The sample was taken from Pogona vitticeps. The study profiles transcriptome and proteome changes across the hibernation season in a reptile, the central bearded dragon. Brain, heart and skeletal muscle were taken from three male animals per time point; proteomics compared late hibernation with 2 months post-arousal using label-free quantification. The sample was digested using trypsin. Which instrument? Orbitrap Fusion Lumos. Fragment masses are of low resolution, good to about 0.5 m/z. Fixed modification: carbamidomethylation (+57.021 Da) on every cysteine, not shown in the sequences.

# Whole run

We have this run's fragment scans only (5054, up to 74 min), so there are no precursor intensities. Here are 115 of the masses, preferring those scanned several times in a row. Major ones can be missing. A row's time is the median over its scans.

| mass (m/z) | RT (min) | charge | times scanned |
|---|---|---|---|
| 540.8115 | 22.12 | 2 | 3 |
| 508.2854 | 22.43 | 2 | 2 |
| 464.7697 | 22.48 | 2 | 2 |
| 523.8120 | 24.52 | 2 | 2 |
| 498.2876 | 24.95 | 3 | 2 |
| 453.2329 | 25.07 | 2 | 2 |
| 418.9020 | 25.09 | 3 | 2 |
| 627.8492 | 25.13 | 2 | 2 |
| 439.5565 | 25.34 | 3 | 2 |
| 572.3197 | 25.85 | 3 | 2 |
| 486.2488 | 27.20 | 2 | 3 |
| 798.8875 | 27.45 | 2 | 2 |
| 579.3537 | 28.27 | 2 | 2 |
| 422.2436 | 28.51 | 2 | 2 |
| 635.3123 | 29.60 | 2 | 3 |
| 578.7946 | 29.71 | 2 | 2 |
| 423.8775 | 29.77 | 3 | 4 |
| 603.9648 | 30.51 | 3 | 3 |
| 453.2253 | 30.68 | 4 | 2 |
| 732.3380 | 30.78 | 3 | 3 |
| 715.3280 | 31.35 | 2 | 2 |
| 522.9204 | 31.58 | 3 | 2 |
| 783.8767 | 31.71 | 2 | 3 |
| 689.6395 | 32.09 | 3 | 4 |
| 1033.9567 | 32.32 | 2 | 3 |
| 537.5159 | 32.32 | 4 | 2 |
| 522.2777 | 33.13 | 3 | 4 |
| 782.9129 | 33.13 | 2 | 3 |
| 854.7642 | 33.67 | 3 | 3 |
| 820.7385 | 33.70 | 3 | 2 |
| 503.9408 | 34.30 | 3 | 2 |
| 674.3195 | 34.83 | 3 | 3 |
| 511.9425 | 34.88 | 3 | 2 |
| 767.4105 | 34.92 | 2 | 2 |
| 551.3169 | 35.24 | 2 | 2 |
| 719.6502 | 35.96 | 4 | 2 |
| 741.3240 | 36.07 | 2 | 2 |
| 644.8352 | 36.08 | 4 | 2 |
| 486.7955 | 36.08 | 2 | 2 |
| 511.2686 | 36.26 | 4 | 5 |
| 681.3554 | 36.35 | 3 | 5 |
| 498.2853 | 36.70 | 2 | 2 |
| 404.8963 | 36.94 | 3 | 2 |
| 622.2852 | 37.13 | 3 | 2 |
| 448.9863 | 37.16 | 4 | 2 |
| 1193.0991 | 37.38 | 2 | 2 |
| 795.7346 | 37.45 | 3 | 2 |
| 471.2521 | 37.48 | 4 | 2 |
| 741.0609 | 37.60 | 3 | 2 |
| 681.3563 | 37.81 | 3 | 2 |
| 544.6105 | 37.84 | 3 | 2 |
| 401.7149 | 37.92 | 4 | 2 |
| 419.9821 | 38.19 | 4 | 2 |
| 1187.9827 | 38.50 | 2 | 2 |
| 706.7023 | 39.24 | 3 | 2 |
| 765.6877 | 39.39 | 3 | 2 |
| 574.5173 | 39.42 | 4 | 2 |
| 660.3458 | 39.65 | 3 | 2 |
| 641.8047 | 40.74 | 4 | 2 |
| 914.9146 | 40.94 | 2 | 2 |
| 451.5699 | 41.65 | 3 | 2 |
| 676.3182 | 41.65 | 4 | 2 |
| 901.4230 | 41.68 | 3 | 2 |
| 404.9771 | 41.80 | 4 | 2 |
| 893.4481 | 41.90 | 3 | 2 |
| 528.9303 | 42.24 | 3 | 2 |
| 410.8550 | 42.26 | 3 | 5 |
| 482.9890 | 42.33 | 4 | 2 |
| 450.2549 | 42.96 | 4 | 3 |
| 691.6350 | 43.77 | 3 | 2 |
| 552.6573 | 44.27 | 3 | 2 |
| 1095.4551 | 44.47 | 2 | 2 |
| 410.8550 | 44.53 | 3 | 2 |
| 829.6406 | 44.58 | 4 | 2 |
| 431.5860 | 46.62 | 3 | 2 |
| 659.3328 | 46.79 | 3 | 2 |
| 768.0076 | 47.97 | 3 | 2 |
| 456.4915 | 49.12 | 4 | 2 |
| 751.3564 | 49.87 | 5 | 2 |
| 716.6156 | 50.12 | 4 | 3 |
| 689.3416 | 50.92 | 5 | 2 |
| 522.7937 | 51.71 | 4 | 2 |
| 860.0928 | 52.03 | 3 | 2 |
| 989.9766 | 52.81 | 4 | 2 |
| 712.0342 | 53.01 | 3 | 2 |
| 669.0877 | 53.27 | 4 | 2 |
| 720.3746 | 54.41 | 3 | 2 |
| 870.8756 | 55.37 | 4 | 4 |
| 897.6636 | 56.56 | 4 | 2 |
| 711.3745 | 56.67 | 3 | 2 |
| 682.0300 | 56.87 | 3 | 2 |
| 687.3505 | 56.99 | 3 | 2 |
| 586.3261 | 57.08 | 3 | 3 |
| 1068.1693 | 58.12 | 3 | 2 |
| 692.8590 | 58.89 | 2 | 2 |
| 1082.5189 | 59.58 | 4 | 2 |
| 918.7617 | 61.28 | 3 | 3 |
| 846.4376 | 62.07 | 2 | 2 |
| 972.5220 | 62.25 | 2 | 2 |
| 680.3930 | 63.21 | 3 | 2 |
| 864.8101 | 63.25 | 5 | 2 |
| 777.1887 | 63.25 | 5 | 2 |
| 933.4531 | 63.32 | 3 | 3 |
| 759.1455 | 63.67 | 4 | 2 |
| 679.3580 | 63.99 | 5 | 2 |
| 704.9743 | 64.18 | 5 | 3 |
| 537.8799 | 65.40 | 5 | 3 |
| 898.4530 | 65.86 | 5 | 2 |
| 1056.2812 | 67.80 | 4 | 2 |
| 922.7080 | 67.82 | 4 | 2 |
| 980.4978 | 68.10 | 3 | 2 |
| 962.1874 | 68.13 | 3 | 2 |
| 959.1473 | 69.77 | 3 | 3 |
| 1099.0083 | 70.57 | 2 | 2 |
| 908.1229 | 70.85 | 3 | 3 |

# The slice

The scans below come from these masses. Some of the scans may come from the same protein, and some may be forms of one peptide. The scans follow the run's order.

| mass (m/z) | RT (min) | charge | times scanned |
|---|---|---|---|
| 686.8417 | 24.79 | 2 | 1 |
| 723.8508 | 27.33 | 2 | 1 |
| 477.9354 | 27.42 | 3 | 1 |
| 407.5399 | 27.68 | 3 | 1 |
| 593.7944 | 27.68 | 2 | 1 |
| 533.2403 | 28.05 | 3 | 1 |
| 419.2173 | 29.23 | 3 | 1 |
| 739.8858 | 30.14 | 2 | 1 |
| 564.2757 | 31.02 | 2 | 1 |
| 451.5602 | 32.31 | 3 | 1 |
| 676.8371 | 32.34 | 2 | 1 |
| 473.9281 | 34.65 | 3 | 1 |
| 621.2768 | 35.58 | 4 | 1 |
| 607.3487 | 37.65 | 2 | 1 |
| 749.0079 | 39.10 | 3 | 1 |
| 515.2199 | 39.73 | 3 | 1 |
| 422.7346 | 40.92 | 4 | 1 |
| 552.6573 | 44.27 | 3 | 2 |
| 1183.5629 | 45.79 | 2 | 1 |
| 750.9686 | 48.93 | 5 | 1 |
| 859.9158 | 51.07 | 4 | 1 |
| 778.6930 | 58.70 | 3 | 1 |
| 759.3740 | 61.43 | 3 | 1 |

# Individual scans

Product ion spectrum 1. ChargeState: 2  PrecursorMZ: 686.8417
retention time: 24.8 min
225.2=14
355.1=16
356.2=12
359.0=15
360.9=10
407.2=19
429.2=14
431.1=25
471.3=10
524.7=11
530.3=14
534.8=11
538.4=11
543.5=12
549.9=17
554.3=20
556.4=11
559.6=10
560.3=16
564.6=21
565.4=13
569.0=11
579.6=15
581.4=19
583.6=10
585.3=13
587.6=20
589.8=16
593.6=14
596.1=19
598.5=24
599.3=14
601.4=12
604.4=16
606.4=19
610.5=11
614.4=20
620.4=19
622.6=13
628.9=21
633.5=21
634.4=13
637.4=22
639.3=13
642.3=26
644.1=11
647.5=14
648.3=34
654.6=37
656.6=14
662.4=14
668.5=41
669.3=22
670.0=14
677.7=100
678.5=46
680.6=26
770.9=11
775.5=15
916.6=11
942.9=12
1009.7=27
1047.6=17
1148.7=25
Annotation: 431.1 [y3 +QQR], 916.6 [y7], 1047.6 [y8 +M], 1148.7 [y9 +T], 225.2 [b2 +SH], 585.3 [b5 +TMQ], 429.2 [a4], 677.7 [p-18^2]
Peptide: SHTMQQTKQQR
Confidence: 95%

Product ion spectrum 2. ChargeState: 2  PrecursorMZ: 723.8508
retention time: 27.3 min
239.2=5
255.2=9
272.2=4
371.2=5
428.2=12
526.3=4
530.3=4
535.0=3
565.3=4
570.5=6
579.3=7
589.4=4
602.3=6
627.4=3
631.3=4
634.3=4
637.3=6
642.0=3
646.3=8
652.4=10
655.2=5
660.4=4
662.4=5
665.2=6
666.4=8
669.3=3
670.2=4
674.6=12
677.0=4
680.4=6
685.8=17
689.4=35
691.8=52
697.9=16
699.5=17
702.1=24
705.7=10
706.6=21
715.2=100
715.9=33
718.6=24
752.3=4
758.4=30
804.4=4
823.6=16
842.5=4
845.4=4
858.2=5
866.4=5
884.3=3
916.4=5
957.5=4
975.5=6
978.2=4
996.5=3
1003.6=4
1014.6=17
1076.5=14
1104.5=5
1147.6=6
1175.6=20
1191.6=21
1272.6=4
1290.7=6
Annotation: 272.2 [y2 +PR], 602.3 [y6], 689.4 [y7 +S], 804.4 [y8 +D], 1076.5 [y11 +TGN], 1191.6 [y12 +D], 674.6 [y13^2 +R], 371.2 [b3 +VRD], 758.4 [b7], 845.4 [b8 +S], 916.4 [b9 +A], 1003.6 [b10 +S], 1104.5 [b11 +T], 1175.6 [b12 +A], 1272.6 [b13 +P], 255.2 [y2-17], 957.5 [y10-18], 239.2 [b2-17], 1147.6 [a12], 715.2 [p-18^2]
Peptide: VRDTGNDSASTAPR
Confidence: 99%

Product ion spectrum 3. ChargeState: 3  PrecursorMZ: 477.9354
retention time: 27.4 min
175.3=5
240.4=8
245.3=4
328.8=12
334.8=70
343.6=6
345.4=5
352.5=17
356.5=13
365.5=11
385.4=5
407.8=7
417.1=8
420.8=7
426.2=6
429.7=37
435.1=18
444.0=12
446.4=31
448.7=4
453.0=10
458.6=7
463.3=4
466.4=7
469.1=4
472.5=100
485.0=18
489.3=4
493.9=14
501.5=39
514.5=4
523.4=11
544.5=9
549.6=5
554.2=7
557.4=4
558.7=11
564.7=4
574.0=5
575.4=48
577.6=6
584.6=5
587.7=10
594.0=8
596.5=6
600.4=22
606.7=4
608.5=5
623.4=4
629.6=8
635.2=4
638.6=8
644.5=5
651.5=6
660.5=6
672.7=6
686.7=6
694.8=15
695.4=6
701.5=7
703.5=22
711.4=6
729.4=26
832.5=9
Annotation: no ion series assigned
Peptide: unassigned

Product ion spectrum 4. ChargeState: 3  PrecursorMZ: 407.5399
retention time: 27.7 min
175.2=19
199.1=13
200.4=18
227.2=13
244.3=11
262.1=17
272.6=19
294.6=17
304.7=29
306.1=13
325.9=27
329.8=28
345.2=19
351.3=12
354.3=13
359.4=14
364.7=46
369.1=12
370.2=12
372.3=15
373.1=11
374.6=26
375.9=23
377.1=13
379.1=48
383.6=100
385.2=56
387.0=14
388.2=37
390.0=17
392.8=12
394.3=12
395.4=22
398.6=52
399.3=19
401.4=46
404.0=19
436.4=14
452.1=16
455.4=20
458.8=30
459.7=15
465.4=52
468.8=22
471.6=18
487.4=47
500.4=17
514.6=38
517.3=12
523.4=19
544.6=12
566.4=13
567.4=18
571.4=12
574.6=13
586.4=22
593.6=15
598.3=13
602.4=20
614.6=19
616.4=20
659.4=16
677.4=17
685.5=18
Annotation: 175.2 [y1 +R], 345.2 [y3 +GL], 659.4 [y6 +DAK], 394.3 [y7^2 +K], 487.4 [y9^2 +GE], 567.4 [y10^2 +C], 677.4 [b6]
Peptide: SCGEKDAKGLR
Confidence: 99%

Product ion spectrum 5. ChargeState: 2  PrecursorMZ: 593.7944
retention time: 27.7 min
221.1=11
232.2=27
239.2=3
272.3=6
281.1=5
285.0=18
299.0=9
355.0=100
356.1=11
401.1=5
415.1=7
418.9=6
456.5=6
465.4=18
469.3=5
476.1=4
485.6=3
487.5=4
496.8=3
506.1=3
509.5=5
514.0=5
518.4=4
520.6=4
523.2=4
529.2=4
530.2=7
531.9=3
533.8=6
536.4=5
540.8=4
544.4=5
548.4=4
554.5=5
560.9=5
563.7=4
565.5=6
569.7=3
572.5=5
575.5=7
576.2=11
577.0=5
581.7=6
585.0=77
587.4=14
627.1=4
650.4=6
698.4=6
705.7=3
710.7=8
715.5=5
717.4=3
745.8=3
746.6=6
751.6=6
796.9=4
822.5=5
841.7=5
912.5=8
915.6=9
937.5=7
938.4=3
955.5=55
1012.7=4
Annotation: 232.2 [y2 +GR], 476.1 [y4 +ED], 465.4 [y8^2], 355.0 [b3 +QEP], 955.5 [b8], 912.5 [y8-17], 822.5 [b7-18], 937.5 [b8-18], 585.0 [p-18^2], 356.1 [b3 isotope]
Peptide: QEPVRTEDGR
Confidence: 99%

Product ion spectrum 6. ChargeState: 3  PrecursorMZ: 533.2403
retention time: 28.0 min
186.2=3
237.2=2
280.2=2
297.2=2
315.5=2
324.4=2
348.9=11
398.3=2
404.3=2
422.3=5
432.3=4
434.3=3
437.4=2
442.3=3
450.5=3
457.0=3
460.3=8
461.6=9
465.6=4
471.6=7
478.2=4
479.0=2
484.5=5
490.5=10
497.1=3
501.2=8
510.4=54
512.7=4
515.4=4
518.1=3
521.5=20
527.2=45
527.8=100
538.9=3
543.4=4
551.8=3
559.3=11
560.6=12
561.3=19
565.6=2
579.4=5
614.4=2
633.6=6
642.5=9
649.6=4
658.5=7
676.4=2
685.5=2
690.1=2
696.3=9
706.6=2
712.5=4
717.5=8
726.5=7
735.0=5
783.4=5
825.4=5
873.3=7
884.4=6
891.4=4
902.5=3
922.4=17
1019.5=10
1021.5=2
Annotation: 422.3 [y3 +CDK], 559.3 [y4 +H], 696.3 [y5 +H], 348.9 [y5^2], 825.4 [y6 +E], 922.4 [y7 +P], 461.6 [y7^2], 1019.5 [y8 +P], 510.4 [y8^2], 560.6 [y9^2 +T], 642.5 [y10^2 +Y], 706.6 [y11^2 +K], 735.0 [y12^2 +G], 490.5 [y12^3], 478.2 [b4], 579.4 [b5 +T], 676.4 [b6 +P], 902.5 [b8 +PE], 297.2 [b3-18], 460.3 [b4-18], 884.4 [b8-18], 1021.5 [b9-18], 527.2 [p-18^3]
Peptide: EGKYTPPEHHCDK
Confidence: 99%

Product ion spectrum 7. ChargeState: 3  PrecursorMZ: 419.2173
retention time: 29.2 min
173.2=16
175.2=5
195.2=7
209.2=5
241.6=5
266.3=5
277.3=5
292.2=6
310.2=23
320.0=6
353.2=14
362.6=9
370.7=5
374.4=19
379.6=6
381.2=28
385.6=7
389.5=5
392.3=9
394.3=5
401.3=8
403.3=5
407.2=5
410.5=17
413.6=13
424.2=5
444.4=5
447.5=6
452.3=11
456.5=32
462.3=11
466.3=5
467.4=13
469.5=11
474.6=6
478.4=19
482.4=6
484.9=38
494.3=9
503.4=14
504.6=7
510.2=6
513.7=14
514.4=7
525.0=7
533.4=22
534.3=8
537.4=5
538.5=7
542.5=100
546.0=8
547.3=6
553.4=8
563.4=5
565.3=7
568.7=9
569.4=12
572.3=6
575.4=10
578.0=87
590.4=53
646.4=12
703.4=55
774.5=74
Annotation: 374.4 [y3 +ARK], 503.4 [y4 +E], 590.4 [y5 +S], 703.4 [y6 +L], 774.5 [y7 +A], 456.5 [y8^2 +H], 484.9 [y9^2 +G], 542.5 [y10^2 +D], 578.0 [y11^2 +A], 173.2 [b2 +TA], 482.4 [b5 +DGH], 553.4 [b6 +A], 277.3 [b6^2], 533.4 [y10-18^2], 413.6 [p-18^3]
Peptide: TADGHALSEARK
Confidence: 99%

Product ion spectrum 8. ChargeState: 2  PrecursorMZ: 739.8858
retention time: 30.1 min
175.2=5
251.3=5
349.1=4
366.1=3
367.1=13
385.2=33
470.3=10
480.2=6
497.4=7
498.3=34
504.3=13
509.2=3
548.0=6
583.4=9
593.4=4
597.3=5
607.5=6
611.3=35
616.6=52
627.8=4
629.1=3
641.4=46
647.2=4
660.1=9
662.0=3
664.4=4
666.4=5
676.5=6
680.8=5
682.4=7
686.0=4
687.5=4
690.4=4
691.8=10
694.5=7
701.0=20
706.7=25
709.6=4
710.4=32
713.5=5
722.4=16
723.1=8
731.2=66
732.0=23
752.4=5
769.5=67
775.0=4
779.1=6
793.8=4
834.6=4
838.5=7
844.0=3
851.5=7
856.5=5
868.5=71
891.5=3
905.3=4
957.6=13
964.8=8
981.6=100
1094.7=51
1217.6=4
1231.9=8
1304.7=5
Annotation: 175.2 [y1 +R], 504.3 [y4 +NQS], 641.4 [y5 +H], 769.5 [y6 +K], 868.5 [y7 +V], 981.6 [y8 +L], 1094.7 [y9 +L], 548.0 [y9^2], 1231.9 [y10 +H], 616.6 [y10^2], 660.1 [y11^2 +S], 385.2 [b3 +CSH], 498.3 [b4 +L], 611.3 [b5 +L], 710.4 [b6 +V], 838.5 [b7 +K], 1217.6 [b10 +HNQ], 1304.7 [b11 +S], 752.4 [y6-17], 851.5 [y7-17], 367.1 [b3-18], 480.2 [b4-18], 593.4 [b5-18], 957.6 [b8-18], 470.3 [a4], 583.4 [a5], 682.4 [a6], 731.2 [p-18^2]
Peptide: CSHLLVKHNQSR
Confidence: 99%

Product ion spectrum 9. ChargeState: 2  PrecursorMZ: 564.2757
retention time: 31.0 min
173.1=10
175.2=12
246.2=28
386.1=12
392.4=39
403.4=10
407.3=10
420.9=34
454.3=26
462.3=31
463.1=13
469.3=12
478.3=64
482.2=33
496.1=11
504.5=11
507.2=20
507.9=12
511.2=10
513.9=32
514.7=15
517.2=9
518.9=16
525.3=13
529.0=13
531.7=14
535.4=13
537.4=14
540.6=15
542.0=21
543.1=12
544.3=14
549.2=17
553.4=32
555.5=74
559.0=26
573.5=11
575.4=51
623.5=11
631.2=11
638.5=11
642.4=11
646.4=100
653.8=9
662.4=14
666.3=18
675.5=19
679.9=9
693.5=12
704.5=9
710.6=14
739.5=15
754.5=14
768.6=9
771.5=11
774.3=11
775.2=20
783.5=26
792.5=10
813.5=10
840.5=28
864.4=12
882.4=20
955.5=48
Against scan 7, this peptide measures about 128.09 Da lighter. Recurring here: scan 7's b2, b5 and b6. Moved by the same mass, divided by the ion's charge: that scan's y3 to 246.2 (y2 here), y5 to 462.3 (y4 here), y6 to 575.4 (y5 here), y7 to 646.4 (y6 here), y8^2 to 392.4 (y7^2 here).
Annotation: 175.2 [y1 +R], 246.2 [y2 +A], 462.3 [y4 +SE], 575.4 [y5 +L], 646.4 [y6 +A], 783.5 [y7 +H], 392.4 [y7^2], 840.5 [y8 +G], 420.9 [y8^2], 955.5 [y9 +D], 478.3 [y9^2], 513.9 [y10^2 +A], 173.1 [b2 +TA], 482.2 [b5 +DGH], 553.4 [b6 +A], 666.3 [b7 +L], 882.4 [b9 +SE], 864.4 [b9-18], 555.5 [p-18^2], 463.1 [y4 isotope]
Peptide: TADGHALSEAR
Confidence: 99%

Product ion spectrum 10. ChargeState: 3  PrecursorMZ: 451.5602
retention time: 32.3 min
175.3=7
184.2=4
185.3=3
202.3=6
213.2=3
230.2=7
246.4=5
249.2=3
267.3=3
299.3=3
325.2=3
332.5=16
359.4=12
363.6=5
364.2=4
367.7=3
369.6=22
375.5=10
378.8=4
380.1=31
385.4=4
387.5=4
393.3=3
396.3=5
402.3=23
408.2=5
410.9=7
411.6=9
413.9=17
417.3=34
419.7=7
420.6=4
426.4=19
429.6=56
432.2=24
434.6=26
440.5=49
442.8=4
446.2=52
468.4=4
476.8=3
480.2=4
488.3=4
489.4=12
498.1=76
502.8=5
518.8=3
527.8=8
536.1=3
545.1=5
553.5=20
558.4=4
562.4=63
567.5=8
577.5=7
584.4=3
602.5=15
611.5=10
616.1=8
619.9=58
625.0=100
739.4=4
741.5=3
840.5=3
Annotation: 175.3 [y1 +R], 246.4 [y2 +A], 359.4 [y3 +L], 488.3 [y4 +E], 602.5 [y5 +N], 380.1 [y6^2 +R], 429.6 [y7^2 +V], 562.4 [y9^2 +EH], 375.5 [y9^3], 619.9 [y10^2 +D], 413.9 [y10^3], 230.2 [b2 +ND], 553.5 [y9-18^2], 202.3 [a2], 332.5 [y8^3 or b8^3], 498.1 [y8^2 or b8^2]
Peptide: NDEHVRNELAR
Confidence: 99%

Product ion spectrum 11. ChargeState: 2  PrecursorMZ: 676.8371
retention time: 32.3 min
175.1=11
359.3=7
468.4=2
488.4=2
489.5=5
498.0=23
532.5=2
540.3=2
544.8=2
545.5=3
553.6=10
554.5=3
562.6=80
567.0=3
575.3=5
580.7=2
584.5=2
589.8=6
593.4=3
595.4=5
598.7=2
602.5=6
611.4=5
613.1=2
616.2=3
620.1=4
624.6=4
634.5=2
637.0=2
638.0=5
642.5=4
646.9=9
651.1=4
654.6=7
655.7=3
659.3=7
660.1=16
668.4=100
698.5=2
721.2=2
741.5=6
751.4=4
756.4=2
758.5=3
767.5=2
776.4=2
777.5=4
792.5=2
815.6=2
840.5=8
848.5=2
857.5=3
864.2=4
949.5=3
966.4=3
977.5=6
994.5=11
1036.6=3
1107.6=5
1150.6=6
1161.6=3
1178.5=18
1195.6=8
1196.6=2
The same neutral mass as scan 10, at another charge and at about the same time. Recurring here: that scan's y1, y4, y5 and y9^2.
Annotation: 175.1 [y1 +R], 488.4 [y4 +ELA], 602.5 [y5 +N], 758.5 [y6 +R], 857.5 [y7 +V], 562.6 [y9^2 +EH], 595.4 [b5], 751.4 [b6 +R], 1107.6 [b9 +NEL], 1178.5 [b10 +A], 741.5 [y6-17], 840.5 [y7-17], 553.6 [y9-18^2], 848.5 [b7-17], 1161.6 [b10-17], 468.4 [a4], 498.0 [y8^2 or b8^2], 994.5 [b8 or y8]
Peptide: NDEHVRNELAR
Confidence: 99%

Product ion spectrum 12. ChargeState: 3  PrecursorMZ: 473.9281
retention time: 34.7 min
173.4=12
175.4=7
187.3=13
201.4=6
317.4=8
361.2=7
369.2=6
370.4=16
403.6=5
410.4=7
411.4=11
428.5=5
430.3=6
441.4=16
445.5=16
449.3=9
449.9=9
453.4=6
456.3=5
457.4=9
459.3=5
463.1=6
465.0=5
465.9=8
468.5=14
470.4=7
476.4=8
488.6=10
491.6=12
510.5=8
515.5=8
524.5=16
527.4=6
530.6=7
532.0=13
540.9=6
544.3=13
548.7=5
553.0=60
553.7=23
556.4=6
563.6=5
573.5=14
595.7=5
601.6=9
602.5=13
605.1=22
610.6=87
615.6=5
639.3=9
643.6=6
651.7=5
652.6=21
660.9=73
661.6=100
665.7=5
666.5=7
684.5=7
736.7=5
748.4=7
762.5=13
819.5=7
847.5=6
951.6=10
Annotation: 175.4 [y1 +R], 317.4 [y3 +AA], 573.5 [y5 +QK], 610.6 [y10^2], 660.9 [y11^2 +T], 441.4 [y11^3], 201.4 [b2 +VT], 847.5 [b7], 173.4 [a2], 445.5 [y4 or b4], 488.6 [b8^2 or y8^2], 601.6 [b5 or y10-18^2]
Peptide: VTDERFVQKAAR
Confidence: 99%

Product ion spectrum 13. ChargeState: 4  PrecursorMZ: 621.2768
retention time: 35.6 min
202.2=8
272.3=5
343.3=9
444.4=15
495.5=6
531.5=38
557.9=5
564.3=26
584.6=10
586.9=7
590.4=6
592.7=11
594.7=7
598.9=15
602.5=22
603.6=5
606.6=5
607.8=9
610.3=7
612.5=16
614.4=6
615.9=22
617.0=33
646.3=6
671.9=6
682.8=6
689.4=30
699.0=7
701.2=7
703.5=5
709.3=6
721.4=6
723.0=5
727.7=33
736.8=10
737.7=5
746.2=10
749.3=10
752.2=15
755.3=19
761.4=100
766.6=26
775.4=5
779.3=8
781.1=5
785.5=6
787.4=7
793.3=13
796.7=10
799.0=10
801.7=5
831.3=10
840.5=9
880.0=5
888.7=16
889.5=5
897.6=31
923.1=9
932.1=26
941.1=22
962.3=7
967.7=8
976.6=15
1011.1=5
Annotation: 272.3 [y2 +PR], 343.3 [y3 +A], 444.4 [y4 +T], 531.5 [y5 +S], 602.5 [y6 +A], 564.3 [y16^3], 727.7 [y20^3], 761.4 [y21^3 +T], 202.2 [b2 +SN], 897.6 [b16^2], 598.9 [b16^3], 941.1 [b17^2 +S], 976.6 [b18^2 +A], 787.4 [y8-17], 775.4 [b7-18], 888.7 [b16-18^2], 932.1 [b17-18^2], 689.4 [y7 or y19^3], 617.0 [p-18^4], 603.6 [y6 isotope]
Peptide: SNTDEMDSRVRDTGNDSASTAPR
Confidence: 99%

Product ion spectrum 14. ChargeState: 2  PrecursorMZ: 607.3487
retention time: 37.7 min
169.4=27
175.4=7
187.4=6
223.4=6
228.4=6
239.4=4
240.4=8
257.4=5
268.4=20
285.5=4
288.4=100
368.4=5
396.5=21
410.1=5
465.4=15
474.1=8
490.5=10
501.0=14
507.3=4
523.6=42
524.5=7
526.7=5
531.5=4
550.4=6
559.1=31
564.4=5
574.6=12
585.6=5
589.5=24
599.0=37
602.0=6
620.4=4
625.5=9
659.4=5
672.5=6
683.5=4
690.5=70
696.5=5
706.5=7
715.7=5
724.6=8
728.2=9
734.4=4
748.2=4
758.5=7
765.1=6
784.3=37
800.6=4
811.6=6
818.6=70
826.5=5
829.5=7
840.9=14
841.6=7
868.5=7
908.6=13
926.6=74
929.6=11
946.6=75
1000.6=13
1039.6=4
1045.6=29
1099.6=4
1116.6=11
Annotation: 175.4 [y1 +R], 288.4 [y2 +L], 490.5 [y4 +SD], 589.5 [y5 +V], 690.5 [y6 +T], 818.6 [y7 +K], 946.6 [y8 +Q], 474.1 [y8^2], 1045.6 [y9 +V], 523.6 [y9^2], 1116.6 [y10 +A], 559.1 [y10^2], 169.4 [b2 +PA], 268.4 [b3 +V], 396.5 [b4 +Q], 625.5 [b6 +KT], 724.6 [b7 +V], 811.6 [b8 +S], 926.6 [b9 +D], 1039.6 [b10 +L], 672.5 [y6-18], 800.6 [y7-18], 929.6 [y8-17], 1099.6 [y10-17], 507.3 [b5-17], 706.5 [b7-18], 908.6 [b9-18], 240.4 [a3], 368.4 [a4], 696.5 [a7]
Peptide: PAVQKTVSDLR
Confidence: 99%

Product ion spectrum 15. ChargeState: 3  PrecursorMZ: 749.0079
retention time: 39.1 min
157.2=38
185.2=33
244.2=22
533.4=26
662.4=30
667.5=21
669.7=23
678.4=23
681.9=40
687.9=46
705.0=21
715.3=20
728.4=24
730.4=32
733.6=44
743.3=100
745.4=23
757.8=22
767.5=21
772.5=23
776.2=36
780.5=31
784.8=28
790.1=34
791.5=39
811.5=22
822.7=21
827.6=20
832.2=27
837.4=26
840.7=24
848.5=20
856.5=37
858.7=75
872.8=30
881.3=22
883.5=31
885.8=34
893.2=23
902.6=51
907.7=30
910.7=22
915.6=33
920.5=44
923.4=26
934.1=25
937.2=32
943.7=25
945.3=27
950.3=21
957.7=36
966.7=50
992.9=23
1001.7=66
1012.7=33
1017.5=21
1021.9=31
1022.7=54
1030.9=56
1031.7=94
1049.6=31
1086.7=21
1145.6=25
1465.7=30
Annotation: 533.4 [y4], 662.4 [y5 +E], 791.5 [y6 +E], 920.5 [y7 +E], 1049.6 [y8 +E], 705.0 [y11^2 +TEE], 1465.7 [y12 +G], 733.6 [y12^2], 790.1 [y13^2 +L], 858.7 [y14^2 +H], 966.7 [y16^2 +ES], 1030.9 [y17^2 +E], 687.9 [y17^3], 185.2 [b2 +AL], 667.5 [b6], 780.5 [b7 +L], 837.4 [b8 +G], 893.2 [y15-18^2], 157.2 [a2], 743.3 [p-18^3]
Peptide: ALEESHLGTEEEEEEERTK
Confidence: 99%

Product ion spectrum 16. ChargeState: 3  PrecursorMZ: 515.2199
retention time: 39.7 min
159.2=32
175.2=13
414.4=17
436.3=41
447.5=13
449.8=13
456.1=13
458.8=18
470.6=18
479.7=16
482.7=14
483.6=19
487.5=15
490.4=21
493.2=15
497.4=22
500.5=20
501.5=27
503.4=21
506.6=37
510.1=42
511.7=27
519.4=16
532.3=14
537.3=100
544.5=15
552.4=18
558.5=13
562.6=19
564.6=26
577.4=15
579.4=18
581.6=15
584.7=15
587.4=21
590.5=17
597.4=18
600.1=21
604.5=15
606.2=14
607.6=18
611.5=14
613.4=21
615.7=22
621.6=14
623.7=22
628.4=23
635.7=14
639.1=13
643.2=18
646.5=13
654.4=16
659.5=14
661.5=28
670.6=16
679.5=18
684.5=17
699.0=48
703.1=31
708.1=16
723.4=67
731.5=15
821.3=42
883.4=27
Annotation: 175.2 [y1 +R], 436.3 [y3 +CT], 537.3 [y4 +T], 723.4 [y5 +W], 883.4 [y6 +C], 661.5 [b6], 821.3 [b7 +C], 519.4 [y4-18], 159.2 [imm W]
Peptide: KGEVSCCWTCTR
Confidence: 99%

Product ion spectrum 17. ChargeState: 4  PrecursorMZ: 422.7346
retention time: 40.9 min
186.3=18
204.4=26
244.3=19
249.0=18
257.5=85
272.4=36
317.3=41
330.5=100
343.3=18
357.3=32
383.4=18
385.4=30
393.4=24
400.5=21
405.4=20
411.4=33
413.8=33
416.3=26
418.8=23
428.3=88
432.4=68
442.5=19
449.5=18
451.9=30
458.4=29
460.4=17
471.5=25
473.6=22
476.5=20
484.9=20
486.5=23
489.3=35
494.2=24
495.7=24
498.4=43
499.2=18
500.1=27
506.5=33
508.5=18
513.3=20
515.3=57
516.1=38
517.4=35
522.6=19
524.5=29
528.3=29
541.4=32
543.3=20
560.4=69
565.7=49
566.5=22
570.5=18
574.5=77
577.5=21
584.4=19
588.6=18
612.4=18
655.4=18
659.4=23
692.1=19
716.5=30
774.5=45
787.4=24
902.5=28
Annotation: 416.3 [y3 +LKR], 574.5 [y5 +AS], 458.4 [y8^2 +EVL], 343.3 [b3 +RVS], 902.5 [b8], 451.9 [b8^2], 584.4 [b11-18^2], 449.5 [y12^3 or y8-18^2]
Peptide: RVSSPMDEVLASLKR
Confidence: 25%

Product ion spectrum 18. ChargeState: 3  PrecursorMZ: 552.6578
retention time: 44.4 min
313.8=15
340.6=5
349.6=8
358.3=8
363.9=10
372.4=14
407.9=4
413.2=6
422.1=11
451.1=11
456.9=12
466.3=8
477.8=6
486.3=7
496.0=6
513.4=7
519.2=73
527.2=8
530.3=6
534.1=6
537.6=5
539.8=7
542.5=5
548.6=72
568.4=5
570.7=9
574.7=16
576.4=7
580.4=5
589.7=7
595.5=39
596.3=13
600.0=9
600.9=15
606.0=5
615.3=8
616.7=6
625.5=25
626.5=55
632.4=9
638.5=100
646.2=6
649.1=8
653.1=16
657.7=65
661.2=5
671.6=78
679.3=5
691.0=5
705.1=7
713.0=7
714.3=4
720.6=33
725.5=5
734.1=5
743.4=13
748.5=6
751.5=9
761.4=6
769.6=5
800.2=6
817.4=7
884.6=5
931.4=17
Annotation: no ion series assigned
Peptide: unknown

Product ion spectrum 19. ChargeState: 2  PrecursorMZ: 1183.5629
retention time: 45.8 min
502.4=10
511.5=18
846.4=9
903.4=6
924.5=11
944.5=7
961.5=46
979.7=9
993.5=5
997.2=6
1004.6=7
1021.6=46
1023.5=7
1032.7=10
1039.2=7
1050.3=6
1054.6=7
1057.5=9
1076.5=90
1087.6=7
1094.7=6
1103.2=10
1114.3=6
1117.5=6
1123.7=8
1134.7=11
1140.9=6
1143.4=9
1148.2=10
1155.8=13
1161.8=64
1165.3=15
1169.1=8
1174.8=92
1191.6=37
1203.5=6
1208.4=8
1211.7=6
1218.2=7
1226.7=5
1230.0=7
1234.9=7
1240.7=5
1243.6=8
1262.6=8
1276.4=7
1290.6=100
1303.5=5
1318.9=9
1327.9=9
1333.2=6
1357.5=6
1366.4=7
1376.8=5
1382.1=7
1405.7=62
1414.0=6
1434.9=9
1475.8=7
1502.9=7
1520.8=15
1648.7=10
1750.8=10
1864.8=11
Annotation: 502.4 [y4], 993.5 [y8], 1094.7 [y9 +T], 1191.6 [y10 +P], 1290.6 [y11 +V], 1405.7 [y12 +D], 1750.8 [y15 +TED], 961.5 [b9], 1076.5 [b10 +D], 1648.7 [b15], 1864.8 [b17 +SE], 1032.7 [b19^2 +QA], 944.5 [b9-17], 846.4 [y7 or b8], 1520.8 [b14 or y13], 1174.8 [p-18^2]
Peptide: TASLSRTEDDVPTFQSEQAQR
Confidence: 99%

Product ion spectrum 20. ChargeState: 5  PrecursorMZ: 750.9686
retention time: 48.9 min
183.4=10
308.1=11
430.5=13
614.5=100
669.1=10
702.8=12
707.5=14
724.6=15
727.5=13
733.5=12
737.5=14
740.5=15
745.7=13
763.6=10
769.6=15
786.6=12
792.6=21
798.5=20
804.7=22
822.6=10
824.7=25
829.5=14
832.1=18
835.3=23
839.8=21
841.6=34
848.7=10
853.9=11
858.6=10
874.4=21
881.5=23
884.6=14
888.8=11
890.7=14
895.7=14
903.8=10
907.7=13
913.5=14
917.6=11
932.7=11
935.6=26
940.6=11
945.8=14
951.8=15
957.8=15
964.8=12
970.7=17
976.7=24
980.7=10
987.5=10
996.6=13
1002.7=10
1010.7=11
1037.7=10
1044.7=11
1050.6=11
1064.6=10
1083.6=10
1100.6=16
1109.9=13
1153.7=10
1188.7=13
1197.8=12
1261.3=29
Annotation: 430.5 [y4], 614.5 [y6 +PS], 727.5 [y7 +I], 824.7 [y8 +P], 881.5 [y9 +G], 996.6 [y10 +D], 1083.6 [y11 +S], 980.7 [y19^2], 737.5 [b7], 874.4 [b8 +H], 1100.6 [b10 +PE], 724.6 [b13^2 +PLH], 1153.7 [b21^2], 1261.3 [b23^2 +SQ]
Peptide: MSTKSSDHPEPLHTSRINSISSQFSDGPIPSPSAR
Confidence: 99%

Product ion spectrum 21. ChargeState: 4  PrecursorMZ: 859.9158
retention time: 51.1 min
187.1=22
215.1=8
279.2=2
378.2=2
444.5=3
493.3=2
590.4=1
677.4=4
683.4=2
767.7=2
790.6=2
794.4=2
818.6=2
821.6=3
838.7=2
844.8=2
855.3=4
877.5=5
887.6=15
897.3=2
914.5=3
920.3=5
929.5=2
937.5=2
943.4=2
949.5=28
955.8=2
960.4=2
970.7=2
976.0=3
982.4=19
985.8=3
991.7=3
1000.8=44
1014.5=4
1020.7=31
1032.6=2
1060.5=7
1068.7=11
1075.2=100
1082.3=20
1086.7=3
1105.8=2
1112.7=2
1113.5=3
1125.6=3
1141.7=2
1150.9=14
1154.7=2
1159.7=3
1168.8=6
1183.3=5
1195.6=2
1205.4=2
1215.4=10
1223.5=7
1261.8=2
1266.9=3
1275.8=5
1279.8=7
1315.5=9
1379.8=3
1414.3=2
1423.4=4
Annotation: 677.4 [y6], 790.6 [y7 +I], 887.6 [y8 +P], 444.5 [y8^2], 1000.8 [y18^2], 1082.3 [y19^2 +Y], 1150.9 [y20^2 +H], 1215.4 [y21^2 +E], 1279.8 [y22^2 +E], 1379.8 [y24^2 +EA], 920.3 [y24^3], 1423.4 [y25^2 +S], 982.4 [y26^3 +V], 1020.7 [y27^3 +D], 1075.2 [y28^3 +Y], 215.1 [b2 +TL], 1275.8 [b22^2], 1168.8 [y11-17], 991.7 [y18-18^2], 187.1 [a2], 1315.5 [y23^2 or b23-18^2]
Peptide: TLYDVSEAEEHYPAQYRAQNPSPISTVSQR
Confidence: 99%

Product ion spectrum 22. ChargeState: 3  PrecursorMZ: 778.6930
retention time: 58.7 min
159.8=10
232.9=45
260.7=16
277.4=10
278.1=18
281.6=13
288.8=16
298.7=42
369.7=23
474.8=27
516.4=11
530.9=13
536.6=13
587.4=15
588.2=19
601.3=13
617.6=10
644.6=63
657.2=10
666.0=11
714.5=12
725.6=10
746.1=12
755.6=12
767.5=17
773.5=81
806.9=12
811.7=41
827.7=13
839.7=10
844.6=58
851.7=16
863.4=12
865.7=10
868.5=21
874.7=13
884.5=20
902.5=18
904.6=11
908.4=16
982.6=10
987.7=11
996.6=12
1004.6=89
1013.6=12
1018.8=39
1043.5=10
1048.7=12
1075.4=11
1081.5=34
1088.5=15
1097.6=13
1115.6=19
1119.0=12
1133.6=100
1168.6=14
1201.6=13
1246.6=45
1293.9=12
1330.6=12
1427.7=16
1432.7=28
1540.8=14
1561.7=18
Annotation: 587.4 [y5], 644.6 [y6 +G], 844.6 [y8 +AE], 1004.6 [y9 +C], 1133.6 [y10 +E], 1246.6 [y11 +L], 1432.7 [y12 +W], 1018.8 [y17^2], 725.6 [y18^3 +H], 516.4 [b4], 902.5 [b7 +EKE], 1088.5 [b8 +W], 1201.6 [b9 +L], 1330.6 [b10 +E], 666.0 [b10^2], 746.1 [b11^2 +C], 874.7 [b14^2 +AEG], 884.5 [b7-18], 865.7 [b14-18^2], 755.6 [y7-18 or b6-18], 773.5 [y7 or b6], 1561.7 [b12 or y13]
Peptide: CHAFEKEWLECAEGIGELR
Confidence: 99%

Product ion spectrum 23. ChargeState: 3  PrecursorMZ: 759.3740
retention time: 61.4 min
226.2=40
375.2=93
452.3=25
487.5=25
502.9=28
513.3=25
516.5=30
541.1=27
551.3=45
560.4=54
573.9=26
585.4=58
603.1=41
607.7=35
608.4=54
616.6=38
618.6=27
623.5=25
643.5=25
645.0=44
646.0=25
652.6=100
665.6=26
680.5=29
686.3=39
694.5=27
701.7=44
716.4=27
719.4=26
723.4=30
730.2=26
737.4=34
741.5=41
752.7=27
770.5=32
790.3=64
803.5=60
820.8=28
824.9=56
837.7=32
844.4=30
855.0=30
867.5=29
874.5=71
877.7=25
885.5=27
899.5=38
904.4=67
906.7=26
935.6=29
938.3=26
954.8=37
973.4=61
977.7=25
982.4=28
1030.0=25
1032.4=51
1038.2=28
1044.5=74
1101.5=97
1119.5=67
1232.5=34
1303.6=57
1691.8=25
Annotation: 375.2 [y3 +PKM], 585.4 [y5 +PI], 716.4 [y6 +M], 803.5 [y7 +S], 874.5 [y8 +A], 973.4 [y9 +V], 487.5 [y9^2], 1044.5 [y10 +A], 790.3 [b7], 452.3 [b8^2 +I], 1119.5 [b10 +ES], 560.4 [b10^2], 1232.5 [b11 +I], 616.6 [b11^2], 1303.6 [b12 +A], 652.6 [b12^2], 701.7 [b13^2 +V], 737.4 [b14^2 +A], 1691.8 [b16 +SM], 551.3 [b10-18^2], 643.5 [b12-18^2], 1032.4 [b9 or y19^2]
Peptide: RGTDECAIESIAVASMPIPKM
Confidence: 99%

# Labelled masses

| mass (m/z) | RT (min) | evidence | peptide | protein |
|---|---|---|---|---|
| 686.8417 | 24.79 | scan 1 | SHTMQQTKQQR | OXR1 |
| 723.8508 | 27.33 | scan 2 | VRDTGNDSASTAPR | OXR1 |
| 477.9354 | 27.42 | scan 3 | no label | - |
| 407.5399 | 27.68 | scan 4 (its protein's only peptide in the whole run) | SCGEKDAKGLR | MAP3K5 (rests on one peptide) |
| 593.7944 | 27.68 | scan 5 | QEPVRTEDGR | RHOB |
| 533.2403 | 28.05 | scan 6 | EGKYTPPEHHCDK | NDUFS5 |
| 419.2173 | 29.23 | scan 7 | TADGHALSEARK | RUFY3 |
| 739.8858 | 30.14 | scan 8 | CSHLLVKHNQSR | PIN1 |
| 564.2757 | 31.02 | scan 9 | TADGHALSEAR | RUFY3 |
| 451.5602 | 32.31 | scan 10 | NDEHVRNELAR | RHOB |
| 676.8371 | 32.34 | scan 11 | NDEHVRNELAR | RHOB |
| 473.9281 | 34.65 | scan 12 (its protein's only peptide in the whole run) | VTDERFVQKAAR | PPM1E (rests on one peptide) |
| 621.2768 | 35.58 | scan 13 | SNTDEMDSRVRDTGNDSASTAPR | OXR1 |
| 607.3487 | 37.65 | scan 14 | PAVQKTVSDLR | ATP8A1 |
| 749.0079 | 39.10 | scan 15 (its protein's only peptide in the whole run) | ALEESHLGTEEEEEEERTK | EPN3 (rests on one peptide) |
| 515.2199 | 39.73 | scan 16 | KGEVSCCWTCTR | GRM5 |
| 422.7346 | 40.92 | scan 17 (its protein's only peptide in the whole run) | RVSSPMDEVLASLKR (only a guess) | JMY, if the peptide is right (rests on one peptide) |
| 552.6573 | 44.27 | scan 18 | no label | - |
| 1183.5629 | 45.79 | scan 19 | TASLSRTEDDVPTFQSEQAQR | GRM5 |
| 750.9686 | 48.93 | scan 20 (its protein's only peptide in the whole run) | MSTKSSDHPEPLHTSRINSISSQFSDGPIPSPSAR | PTPRN2 (rests on one peptide) |
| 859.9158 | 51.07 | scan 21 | TLYDVSEAEEHYPAQYRAQNPSPISTVSQR | GRM5 |
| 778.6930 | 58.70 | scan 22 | CHAFEKEWLECAEGIGELR | NDUFS5 |
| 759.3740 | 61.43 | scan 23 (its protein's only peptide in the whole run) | RGTDECAIESIAVASMPIPKM | CTSC (rests on one peptide) |

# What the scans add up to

- Scans 1, 2 and 13: 3 peptides of Oxidation resistance protein 1 (OXR1, A0ABM5GCJ1). These scans cover residues 323-345 and 508-518 of its 871 residues.
- Scans 5, 10 and 11: 2 peptides of Rho-related GTP-binding protein RhoB (RHOB, A0A6J0SU84). These scans cover residues 123-133 and 136-145 of its 196 residues.
- Scans 6 and 22: 2 peptides of NADH dehydrogenase [ubiquinone] iron-sulfur protein 5 (NDUFS5, A0A6J0UDM3). These scans cover residues 33-51 and 89-101 of its 101 residues.
- Scans 7 and 9: 2 peptides of Protein RUFY3 isoform X1 (RUFY3, A0ABM5GKJ1). These scans cover residues 381-392 of its 670 residues.
- Scans 16, 19 and 21: 3 peptides of Metabotropic glutamate receptor 5 isoform X1 (GRM5, A0A6J0V119). These scans cover residues 529-540 and 992-1042 of its 1200 residues.